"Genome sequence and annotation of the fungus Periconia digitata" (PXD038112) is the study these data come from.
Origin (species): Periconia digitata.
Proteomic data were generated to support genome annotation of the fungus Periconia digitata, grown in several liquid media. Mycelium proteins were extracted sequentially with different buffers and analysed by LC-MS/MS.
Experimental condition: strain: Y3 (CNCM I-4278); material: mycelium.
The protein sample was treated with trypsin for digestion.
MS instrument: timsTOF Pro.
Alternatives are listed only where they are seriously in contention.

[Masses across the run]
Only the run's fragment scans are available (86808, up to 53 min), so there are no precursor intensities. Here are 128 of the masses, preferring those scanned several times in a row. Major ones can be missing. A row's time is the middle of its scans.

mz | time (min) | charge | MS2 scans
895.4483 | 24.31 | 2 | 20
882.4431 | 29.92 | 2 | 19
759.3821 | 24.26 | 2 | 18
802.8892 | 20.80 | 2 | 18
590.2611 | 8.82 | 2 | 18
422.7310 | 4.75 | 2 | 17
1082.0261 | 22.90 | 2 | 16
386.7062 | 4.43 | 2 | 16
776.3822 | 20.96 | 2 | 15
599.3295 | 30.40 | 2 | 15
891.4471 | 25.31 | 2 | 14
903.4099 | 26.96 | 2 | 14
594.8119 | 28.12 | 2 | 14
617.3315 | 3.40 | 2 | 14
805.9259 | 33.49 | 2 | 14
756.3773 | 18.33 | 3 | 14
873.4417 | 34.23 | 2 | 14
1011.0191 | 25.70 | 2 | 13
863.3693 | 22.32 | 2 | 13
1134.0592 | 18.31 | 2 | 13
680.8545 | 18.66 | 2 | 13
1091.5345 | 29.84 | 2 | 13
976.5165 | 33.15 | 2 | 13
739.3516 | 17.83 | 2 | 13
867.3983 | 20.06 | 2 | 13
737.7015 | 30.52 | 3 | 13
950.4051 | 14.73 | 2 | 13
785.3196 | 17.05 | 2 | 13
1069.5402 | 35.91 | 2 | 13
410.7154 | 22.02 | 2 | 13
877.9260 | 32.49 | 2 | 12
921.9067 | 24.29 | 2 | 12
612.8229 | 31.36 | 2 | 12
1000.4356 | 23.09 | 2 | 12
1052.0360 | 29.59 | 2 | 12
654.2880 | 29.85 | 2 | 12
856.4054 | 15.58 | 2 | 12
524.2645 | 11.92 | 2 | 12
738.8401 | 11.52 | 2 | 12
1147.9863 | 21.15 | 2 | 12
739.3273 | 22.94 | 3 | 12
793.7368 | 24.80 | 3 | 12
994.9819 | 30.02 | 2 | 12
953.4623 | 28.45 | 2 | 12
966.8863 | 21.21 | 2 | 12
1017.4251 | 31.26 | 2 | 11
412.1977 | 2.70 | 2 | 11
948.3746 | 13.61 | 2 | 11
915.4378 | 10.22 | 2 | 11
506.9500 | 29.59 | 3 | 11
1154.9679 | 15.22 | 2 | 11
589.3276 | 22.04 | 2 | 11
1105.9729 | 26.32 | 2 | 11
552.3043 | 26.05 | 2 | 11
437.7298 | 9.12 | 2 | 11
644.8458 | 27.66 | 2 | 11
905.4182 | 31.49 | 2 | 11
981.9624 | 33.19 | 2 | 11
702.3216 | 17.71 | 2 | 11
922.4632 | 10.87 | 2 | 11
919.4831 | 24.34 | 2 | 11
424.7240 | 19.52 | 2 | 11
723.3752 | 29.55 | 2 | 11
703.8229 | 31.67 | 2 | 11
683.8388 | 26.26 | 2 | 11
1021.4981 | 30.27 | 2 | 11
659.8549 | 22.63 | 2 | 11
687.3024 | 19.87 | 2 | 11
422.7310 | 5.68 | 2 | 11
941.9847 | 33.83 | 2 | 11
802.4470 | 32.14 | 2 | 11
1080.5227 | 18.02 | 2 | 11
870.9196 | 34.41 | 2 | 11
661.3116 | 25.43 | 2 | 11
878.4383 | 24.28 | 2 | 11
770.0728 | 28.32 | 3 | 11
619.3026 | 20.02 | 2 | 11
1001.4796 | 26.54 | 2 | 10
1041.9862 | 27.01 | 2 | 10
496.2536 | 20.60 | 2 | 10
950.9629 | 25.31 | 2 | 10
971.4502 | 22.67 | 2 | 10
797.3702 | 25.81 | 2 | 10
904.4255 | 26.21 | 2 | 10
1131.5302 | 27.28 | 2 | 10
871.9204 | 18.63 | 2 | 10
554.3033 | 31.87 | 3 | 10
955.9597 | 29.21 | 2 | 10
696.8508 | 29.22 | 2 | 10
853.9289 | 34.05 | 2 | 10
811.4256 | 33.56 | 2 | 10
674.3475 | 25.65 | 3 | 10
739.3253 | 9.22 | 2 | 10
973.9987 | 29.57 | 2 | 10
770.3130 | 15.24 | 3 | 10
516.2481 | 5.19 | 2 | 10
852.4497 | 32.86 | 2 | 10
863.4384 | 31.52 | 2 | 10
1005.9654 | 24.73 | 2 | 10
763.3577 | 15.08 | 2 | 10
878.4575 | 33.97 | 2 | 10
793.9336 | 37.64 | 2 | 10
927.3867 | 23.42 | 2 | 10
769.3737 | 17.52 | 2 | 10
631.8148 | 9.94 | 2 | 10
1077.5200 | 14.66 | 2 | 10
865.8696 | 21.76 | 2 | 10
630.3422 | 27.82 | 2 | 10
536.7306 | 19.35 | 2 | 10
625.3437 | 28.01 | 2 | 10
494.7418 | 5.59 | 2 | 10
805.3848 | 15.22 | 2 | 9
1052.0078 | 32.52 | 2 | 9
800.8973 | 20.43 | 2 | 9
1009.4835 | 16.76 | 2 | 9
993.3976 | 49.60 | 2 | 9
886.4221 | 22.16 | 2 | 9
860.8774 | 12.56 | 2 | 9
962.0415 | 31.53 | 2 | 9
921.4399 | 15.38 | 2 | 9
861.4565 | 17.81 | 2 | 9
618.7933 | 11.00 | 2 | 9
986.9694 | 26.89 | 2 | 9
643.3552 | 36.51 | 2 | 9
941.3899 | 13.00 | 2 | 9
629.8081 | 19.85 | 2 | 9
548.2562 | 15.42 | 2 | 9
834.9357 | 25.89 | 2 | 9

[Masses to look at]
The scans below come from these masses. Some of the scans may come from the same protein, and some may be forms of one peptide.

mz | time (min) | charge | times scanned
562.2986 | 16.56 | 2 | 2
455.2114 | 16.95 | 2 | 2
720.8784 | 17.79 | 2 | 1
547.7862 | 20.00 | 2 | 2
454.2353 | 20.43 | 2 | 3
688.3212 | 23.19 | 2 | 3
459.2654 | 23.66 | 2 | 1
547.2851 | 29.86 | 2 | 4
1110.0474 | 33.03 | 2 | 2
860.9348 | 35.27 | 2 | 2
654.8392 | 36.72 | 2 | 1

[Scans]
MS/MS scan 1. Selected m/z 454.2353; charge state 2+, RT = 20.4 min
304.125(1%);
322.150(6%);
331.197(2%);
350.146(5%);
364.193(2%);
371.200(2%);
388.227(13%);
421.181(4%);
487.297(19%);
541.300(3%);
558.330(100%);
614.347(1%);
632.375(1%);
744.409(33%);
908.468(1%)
Explained peaks: 388.227 = y4; 487.297 = y5; 558.330 = y6; 744.409 = y7; 350.146 = b2; 421.181 = b3; 371.200 = y4-NH3; 541.300 = y6-NH3; 364.193 = y7-NH3++; 322.150 = a2
Best candidate: YWAVGGVR
Chance of being right: 0.99
Runners-up: none found

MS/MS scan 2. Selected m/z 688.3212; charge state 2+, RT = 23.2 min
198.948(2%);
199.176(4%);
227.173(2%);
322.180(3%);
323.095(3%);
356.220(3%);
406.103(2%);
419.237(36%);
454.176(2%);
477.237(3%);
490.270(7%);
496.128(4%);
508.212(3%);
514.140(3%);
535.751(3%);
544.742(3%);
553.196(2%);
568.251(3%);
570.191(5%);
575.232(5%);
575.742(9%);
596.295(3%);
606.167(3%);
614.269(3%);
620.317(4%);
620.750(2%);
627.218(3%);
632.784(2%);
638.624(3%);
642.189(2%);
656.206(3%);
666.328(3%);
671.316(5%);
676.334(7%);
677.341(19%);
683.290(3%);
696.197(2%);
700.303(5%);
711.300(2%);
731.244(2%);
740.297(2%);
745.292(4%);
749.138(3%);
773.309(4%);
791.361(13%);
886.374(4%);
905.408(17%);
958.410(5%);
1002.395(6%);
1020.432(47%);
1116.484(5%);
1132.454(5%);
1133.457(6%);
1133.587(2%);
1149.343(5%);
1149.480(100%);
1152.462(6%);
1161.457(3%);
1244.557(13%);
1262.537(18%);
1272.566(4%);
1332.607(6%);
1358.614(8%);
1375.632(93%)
Explained peaks: 322.180 = y2; 419.237 = y3; 490.270 = y4; 676.334 = y6; 791.361 = y7; 905.408 = y8; 1020.432 = y9; 1149.480 = y10; 575.232 = y10++; 1262.537 = y11; 227.173 = b2; 356.220 = b3; 700.303 = b6; 886.374 = b8; 1132.454 = y10-NH3; 1244.557 = y11-H2O; 568.251 = b5-NH3; 683.290 = b6-NH3; 740.297 = b7-NH3; 199.176 = a2; 1375.632 = p; 1133.457 = y10-NH3 isotope
Best candidate: LIEDNDGEAPFR
Chance of being right: 0.99
Runners-up: none found

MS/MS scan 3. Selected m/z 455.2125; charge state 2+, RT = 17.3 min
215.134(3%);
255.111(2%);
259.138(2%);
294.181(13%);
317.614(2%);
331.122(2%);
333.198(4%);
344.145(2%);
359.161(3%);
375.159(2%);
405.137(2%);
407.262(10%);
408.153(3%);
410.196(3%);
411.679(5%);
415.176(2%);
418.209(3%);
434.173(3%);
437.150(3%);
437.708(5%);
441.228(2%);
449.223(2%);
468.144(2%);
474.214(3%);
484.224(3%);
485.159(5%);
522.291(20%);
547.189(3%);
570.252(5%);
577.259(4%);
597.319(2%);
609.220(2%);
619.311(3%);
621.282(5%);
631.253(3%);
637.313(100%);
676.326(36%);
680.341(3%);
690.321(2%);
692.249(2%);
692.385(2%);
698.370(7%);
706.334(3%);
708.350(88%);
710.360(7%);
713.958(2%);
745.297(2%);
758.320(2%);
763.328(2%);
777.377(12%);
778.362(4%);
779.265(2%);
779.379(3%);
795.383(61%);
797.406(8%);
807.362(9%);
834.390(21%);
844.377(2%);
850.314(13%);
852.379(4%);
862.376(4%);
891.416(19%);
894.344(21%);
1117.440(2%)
Explained peaks: 294.181 = y2; 407.262 = y3; 522.291 = y4; 637.313 = y5; 708.350 = y6; 795.383 = y7; 763.328 = b8; 619.311 = y5-H2O; 777.377 = y7-H2O; 778.362 = y7-NH3; 834.390 = y8-H2O; 255.111 = b4-H2O; 485.159 = b6-H2O; 745.297 = b8-H2O; 331.122 = int GSAD; 344.145 = int DDI
Best candidate: GGSADDIFK
Chance of being right: 0.99
Runners-up: none found

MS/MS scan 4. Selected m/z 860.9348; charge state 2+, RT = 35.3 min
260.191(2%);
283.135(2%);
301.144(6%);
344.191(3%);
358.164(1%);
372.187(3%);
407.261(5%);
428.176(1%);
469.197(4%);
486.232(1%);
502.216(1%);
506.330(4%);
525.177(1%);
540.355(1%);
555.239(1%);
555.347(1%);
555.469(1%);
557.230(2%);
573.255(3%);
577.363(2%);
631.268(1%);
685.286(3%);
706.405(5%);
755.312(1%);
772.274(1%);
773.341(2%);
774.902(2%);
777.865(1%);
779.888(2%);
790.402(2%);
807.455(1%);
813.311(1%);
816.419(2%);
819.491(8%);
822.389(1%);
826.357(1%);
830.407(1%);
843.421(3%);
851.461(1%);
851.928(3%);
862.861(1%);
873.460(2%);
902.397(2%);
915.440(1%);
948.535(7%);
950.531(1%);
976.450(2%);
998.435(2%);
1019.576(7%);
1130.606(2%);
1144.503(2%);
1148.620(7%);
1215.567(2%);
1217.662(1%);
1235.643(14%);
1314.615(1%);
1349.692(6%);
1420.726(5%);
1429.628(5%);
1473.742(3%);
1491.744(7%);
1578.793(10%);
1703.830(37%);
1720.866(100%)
Explained peaks: 260.191 = y2; 407.261 = y3; 506.330 = y4; 577.363 = y5; 706.405 = y6; 819.491 = y7; 948.535 = y8; 1019.576 = y9; 1148.620 = y10; 1235.643 = y11; 1349.692 = y12; 1420.726 = y13; 1491.744 = y14; 1578.793 = y15; 301.144 = b4; 372.187 = b5; 486.232 = b6; 573.255 = b7; 773.341 = b9; 902.397 = b10; 1144.503 = b12; 1215.567 = b13; 1314.615 = b14; 1130.606 = y10-H2O; 1473.742 = y14-H2O; 816.419 = y16-H2O++; 283.135 = b4-H2O; 469.197 = b6-NH3; 555.239 = b7-H2O; 685.286 = b8-NH3; 998.435 = b11-NH3; 344.191 = a5; 851.928 = p-H2O++; 1720.866 = p
Best candidate: AASAANSEAELEAVFLK
Chance of being right: 0.99
Runners-up: none found

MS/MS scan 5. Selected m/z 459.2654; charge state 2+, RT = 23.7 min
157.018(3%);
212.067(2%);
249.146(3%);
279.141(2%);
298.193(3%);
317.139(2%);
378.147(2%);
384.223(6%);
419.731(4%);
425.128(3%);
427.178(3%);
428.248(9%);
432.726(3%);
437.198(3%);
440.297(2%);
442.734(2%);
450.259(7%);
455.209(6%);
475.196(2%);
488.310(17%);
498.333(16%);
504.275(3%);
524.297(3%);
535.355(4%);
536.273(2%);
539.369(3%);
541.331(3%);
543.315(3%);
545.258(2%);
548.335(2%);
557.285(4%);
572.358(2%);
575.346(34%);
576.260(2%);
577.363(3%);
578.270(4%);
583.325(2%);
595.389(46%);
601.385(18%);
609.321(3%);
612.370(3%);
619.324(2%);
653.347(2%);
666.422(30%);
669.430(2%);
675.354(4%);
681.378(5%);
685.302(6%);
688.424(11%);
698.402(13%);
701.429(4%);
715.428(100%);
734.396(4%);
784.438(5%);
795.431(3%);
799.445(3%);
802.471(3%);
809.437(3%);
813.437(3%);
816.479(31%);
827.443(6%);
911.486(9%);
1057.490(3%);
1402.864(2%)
Explained peaks: 488.310 = y4; 601.385 = y5; 715.428 = y6; 816.479 = y7; 545.258 = b5; 698.402 = y6-NH3; 799.445 = y7-NH3; 450.259 = p-H2O++
Best candidate: TTNLDLLK
Chance of being right: 0.95
Runners-up: none found

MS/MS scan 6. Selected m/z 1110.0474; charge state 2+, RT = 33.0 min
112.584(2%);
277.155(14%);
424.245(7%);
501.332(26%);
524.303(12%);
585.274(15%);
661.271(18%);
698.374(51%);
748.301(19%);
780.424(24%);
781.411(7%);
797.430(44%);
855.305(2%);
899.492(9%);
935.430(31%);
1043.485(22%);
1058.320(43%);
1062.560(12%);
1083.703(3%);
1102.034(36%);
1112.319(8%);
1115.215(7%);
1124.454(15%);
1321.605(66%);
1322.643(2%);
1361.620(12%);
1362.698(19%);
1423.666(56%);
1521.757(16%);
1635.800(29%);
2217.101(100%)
Explained peaks: 899.492 = y8; 1062.560 = y9; 1321.605 = y12; 1521.757 = y14; 698.374 = b6; 797.430 = b7; 780.424 = b7-NH3
Best candidate: IEDNILVTDSGYENLTPTPK
Chance of being right: 0.90
Runners-up: none found

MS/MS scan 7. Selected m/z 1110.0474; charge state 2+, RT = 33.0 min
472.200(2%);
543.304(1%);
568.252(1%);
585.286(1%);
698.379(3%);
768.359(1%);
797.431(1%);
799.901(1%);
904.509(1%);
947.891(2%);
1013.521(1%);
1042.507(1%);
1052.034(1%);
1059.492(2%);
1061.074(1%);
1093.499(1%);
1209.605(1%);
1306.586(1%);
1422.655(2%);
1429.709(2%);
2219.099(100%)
Explained peaks: 543.304 = y5; 1422.655 = y13; 472.200 = b4; 585.286 = b5; 698.379 = b6; 797.431 = b7; 1013.521 = b9; 568.252 = b5-NH3; 2219.099 = p
Best candidate: IEDNILVTDSGYENLTPTPK
Chance of being right: 0.90
Runners-up: none found

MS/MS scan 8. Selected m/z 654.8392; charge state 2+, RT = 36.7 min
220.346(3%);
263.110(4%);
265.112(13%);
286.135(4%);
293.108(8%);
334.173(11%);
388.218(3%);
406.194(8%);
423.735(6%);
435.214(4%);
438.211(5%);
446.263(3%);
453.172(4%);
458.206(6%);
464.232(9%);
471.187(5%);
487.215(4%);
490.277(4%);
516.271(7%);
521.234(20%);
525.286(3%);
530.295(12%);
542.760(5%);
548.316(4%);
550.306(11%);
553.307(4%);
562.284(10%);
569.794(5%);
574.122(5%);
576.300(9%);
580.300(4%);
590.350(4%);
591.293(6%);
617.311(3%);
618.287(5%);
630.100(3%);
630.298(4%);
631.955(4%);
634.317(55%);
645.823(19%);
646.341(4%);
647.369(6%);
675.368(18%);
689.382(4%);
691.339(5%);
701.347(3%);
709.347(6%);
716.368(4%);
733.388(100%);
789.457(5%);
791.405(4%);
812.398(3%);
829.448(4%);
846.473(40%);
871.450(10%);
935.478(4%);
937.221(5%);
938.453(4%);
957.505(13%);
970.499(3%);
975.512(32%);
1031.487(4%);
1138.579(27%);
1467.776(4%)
Explained peaks: 521.234 = y4; 634.317 = y5; 733.388 = y6; 846.473 = y7; 423.735 = y7++; 975.512 = y8; 1138.579 = y9; 569.794 = y9++; 334.173 = b3; 576.300 = b5; 675.368 = b6; 716.368 = y6-NH3; 829.448 = y7-NH3; 957.505 = y8-H2O; 647.369 = a6; 646.341 = p-NH3++; 406.194 = int IYE
Best candidate: GIYEIVLDMQK
Chance of being right: 0.99
Runners-up: none found

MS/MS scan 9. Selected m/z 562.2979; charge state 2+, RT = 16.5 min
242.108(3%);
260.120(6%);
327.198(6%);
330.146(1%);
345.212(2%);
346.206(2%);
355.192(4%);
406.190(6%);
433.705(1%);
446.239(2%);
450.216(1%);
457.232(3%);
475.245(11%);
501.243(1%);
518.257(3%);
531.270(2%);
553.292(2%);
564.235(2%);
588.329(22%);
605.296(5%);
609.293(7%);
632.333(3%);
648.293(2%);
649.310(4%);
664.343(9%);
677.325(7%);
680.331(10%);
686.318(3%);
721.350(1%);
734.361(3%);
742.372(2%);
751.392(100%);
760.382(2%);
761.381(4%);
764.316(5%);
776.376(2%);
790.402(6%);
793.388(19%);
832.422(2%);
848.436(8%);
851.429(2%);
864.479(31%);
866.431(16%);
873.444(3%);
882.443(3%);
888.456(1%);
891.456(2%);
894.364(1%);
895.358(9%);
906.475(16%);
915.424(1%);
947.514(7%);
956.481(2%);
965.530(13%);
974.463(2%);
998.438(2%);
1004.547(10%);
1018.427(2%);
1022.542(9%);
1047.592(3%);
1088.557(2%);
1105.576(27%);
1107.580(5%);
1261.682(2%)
Explained peaks: 346.206 = y3; 475.245 = y4; 588.329 = y5; 751.392 = y6; 864.479 = y7; 965.530 = y8; 1022.542 = y9; 260.120 = b3; 457.232 = y4-H2O; 734.361 = y6-NH3; 947.514 = y8-H2O; 1004.547 = y9-H2O; 242.108 = b3-H2O; 355.192 = b4-H2O; 518.257 = b5-H2O; 760.382 = b7-H2O; 553.292 = p-H2O++
Best candidate: TGTIYLEAQK
Chance of being right: 0.99
Runners-up: none found

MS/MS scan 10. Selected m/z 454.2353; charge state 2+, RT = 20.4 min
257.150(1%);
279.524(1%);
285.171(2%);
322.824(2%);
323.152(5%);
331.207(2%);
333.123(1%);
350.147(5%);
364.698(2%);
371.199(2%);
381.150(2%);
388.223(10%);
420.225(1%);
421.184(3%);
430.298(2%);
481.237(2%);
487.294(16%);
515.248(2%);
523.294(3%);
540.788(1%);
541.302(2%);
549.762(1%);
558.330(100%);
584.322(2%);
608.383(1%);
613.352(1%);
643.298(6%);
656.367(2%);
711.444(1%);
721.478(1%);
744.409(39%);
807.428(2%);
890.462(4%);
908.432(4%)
The same precursor as scan 1 and at about the same time. Shared peaks include scan 1's b2, b3, y4, y5, y6 and y7.
Explained peaks: 331.207 = y3; 388.223 = y4; 487.294 = y5; 558.330 = y6; 744.409 = y7; 350.147 = b2; 421.184 = b3; 371.199 = y4-NH3; 541.302 = y6-NH3
Best candidate: YWAVGGVR
Chance of being right: 0.99
Runners-up: none found

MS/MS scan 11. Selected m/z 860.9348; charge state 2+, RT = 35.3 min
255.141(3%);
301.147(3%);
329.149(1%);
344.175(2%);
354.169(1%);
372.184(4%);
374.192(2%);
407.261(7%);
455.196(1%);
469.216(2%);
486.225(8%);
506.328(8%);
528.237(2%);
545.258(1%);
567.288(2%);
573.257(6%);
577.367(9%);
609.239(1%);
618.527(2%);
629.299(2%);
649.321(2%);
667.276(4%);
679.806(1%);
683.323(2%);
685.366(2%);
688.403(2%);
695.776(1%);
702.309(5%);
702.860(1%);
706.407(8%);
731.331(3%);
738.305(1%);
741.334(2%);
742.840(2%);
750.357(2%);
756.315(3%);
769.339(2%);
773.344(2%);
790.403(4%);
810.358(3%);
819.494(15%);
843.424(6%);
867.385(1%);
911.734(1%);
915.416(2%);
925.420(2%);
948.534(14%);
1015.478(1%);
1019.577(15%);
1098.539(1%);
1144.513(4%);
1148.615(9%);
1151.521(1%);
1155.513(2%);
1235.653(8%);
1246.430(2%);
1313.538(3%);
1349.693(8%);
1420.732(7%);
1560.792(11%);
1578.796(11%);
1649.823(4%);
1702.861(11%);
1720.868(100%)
Same precursor as scan 4 and at about the same time. The peaks in common include scan 4's y7, y8, y9, y10, y11, y12, y13 and y15.
Explained peaks: 407.261 = y3; 506.328 = y4; 577.367 = y5; 706.407 = y6; 819.494 = y7; 948.534 = y8; 1019.577 = y9; 1148.615 = y10; 1235.653 = y11; 1349.693 = y12; 1420.732 = y13; 1578.796 = y15; 1649.823 = y16; 301.147 = b4; 372.184 = b5; 486.225 = b6; 573.257 = b7; 702.309 = b8; 773.344 = b9; 1015.478 = b11; 1144.513 = b12; 688.403 = y6-H2O; 1560.792 = y15-H2O; 756.315 = b9-NH3; 1720.868 = p
Best candidate: AASAANSEAELEAVFLK
Chance of being right: 0.99
Runners-up: none found

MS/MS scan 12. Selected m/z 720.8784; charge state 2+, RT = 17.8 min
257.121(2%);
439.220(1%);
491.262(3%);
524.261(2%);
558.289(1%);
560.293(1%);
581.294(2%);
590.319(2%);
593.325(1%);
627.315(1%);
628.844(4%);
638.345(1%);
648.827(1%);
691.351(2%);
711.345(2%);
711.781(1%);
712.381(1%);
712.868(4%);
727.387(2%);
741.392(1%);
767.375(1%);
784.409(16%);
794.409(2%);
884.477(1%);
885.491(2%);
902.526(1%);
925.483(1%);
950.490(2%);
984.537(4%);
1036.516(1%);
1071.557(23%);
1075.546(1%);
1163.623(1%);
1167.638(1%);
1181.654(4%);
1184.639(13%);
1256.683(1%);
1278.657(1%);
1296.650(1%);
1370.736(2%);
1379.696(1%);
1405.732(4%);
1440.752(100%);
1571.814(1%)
Explained peaks: 491.262 = y4; 590.319 = y5; 727.387 = y6; 784.409 = y7; 984.537 = y9; 1071.557 = y10; 1184.639 = y11; 257.121 = b3; 558.289 = b6; 950.490 = b10; 1163.623 = b12; 767.375 = y7-NH3; 1167.638 = y11-NH3; 439.220 = b5-H2O; 524.261 = b11-NH3++; 712.381 = p-NH3++; 1440.752 = p
Best candidate: ANAISTVGHVNVMK
Chance of being right: 0.99
Runners-up: none found

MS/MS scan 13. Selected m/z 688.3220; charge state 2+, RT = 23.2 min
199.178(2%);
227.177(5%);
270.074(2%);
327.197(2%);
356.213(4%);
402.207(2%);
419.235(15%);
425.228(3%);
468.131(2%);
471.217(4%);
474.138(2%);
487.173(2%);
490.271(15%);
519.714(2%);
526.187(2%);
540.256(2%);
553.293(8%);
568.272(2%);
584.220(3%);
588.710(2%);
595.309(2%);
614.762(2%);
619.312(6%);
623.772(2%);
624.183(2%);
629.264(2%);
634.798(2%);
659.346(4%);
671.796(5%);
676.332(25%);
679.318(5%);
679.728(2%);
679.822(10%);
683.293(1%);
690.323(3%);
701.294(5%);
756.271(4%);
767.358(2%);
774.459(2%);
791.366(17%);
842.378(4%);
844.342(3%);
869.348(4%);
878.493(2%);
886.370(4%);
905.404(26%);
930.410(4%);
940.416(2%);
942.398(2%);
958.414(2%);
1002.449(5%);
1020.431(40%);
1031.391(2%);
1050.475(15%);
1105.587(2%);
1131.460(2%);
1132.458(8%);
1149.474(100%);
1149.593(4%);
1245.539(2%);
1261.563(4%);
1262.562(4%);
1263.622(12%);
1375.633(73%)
The same precursor as scan 2 and at about the same time. The peaks in common include scan 2's y3, y4, y6, y7, y8, y9, y10 and y11.
Explained peaks: 419.235 = y3; 490.271 = y4; 619.312 = y5; 676.332 = y6; 791.366 = y7; 905.404 = y8; 1020.431 = y9; 1149.474 = y10; 1262.562 = y11; 227.177 = b2; 356.213 = b3; 886.370 = b8; 402.207 = y3-NH3; 1131.460 = y10-H2O; 1132.458 = y10-NH3; 1245.539 = y11-NH3; 683.293 = b6-NH3; 869.348 = b8-NH3; 199.178 = a2; 679.318 = p-H2O++; 679.822 = p-NH3++; 1375.633 = p
Best candidate: LIEDNDGEAPFR
Chance of being right: 0.99
Runners-up: none found

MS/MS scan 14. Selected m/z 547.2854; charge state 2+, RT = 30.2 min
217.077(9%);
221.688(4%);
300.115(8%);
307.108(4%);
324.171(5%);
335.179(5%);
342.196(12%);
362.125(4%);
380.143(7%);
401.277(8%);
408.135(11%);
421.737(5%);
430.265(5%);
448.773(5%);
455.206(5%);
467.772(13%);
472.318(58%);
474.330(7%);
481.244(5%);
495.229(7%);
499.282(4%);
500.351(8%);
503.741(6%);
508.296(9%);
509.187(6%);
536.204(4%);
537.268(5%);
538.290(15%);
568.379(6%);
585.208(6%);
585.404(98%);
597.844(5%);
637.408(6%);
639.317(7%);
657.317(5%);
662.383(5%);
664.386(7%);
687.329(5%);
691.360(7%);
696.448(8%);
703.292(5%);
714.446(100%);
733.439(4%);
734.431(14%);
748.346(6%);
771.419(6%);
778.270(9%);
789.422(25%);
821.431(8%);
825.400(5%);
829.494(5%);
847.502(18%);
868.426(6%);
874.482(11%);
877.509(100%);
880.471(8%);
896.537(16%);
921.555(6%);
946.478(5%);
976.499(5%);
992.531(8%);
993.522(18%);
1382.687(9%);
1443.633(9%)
Explained peaks: 472.318 = y4; 585.404 = y5; 714.446 = y6; 877.509 = y7; 992.531 = y8; 380.143 = b3; 509.187 = b4; 568.379 = y5-NH3; 538.290 = p-H2O++; 408.135 = int DYE
Best candidate: TDYEIALIR
Chance of being right: 0.90
Runners-up: none found

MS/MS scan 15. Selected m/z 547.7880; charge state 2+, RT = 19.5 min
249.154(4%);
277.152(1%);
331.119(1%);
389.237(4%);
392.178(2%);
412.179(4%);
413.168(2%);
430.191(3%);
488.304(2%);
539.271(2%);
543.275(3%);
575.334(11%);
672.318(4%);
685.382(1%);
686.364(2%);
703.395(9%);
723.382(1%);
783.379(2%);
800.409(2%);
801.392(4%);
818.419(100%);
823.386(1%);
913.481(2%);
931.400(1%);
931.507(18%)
Explained peaks: 389.237 = y3; 488.304 = y4; 575.334 = y5; 703.395 = y6; 818.419 = y7; 931.507 = y8; 277.152 = b2; 392.178 = b3; 685.382 = y6-H2O; 686.364 = y6-NH3; 800.409 = y7-H2O; 801.392 = y7-NH3; 249.154 = a2; 539.271 = p-NH3++; 430.191 = int DQSV
Best candidate: YIDQSVLEK
Chance of being right: 0.99
Runners-up: none found

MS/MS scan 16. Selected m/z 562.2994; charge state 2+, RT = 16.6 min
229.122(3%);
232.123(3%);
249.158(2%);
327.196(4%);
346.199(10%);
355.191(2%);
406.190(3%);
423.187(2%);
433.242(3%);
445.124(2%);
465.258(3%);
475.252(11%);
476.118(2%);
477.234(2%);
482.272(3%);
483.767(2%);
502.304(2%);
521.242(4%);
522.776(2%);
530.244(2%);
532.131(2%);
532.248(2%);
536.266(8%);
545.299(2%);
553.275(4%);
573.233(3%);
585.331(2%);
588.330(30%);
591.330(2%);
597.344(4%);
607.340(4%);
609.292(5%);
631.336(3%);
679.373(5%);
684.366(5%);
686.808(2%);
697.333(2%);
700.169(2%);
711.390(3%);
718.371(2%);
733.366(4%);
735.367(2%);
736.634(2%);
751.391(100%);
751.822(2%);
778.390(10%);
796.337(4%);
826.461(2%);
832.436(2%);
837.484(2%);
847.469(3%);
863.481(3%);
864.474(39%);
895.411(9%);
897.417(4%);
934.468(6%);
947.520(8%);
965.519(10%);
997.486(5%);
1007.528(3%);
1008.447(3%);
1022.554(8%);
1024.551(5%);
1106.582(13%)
Same precursor as scan 9 and at about the same time. Recurring here: scan 9's y5, y6, y7 and y8.
Explained peaks: 588.330 = y5; 751.391 = y6; 864.474 = y7; 965.519 = y8; 536.266 = b5; 778.390 = b7; 355.191 = b4-H2O; 631.336 = b6-H2O; 406.190 = int YLE
Best candidate: TGTIYLEAQK
Chance of being right: 0.99
Runners-up: none found

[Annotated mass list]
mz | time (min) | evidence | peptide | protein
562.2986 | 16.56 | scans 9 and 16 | TGTIYLEAQK | Xaa-Pro aminopeptidase (A0A9W4XQR1)
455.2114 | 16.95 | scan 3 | GGSADDIFK | Xaa-Pro aminopeptidase (A0A9W4XQR1)
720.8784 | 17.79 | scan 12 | ANAISTVGHVNVMK | Xaa-Pro aminopeptidase (A0A9W4XQR1)
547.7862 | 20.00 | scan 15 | YIDQSVLEK | Xaa-Pro aminopeptidase (A0A9W4XQR1)
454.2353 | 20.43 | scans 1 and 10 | YWAVGGVR | Xaa-Pro aminopeptidase (A0A9W4XQR1)
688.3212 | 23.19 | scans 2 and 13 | LIEDNDGEAPFR | Xaa-Pro aminopeptidase (A0A9W4XQR1)
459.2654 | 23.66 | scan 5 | TTNLDLLK | Xaa-Pro aminopeptidase (A0A9W4XQR1)
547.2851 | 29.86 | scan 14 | TDYEIALIR | Xaa-Pro aminopeptidase (A0A9W4XQR1)
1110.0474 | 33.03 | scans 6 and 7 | IEDNILVTDSGYENLTPTPK | Xaa-Pro aminopeptidase (A0A9W4XQR1)
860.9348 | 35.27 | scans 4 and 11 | AASAANSEAELEAVFLK | Xaa-Pro aminopeptidase (A0A9W4XQR1)
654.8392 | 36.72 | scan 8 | GIYEIVLDMQK | Xaa-Pro aminopeptidase (A0A9W4XQR1)

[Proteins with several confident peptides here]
- Scans 1, 2, 3, 4, 5, 6, 7, 8, 9, 10, 11, 12, 13, 14, 15 and 16: 11 peptides of Xaa-Pro aminopeptidase (PDIGIT_LOCUS10314, A0A9W4XQR1). These scans cover residues 36-45, 48-59, 158-165, 176-184, 186-216, 287-297, 332-340 and 416-452 of its 463 residues.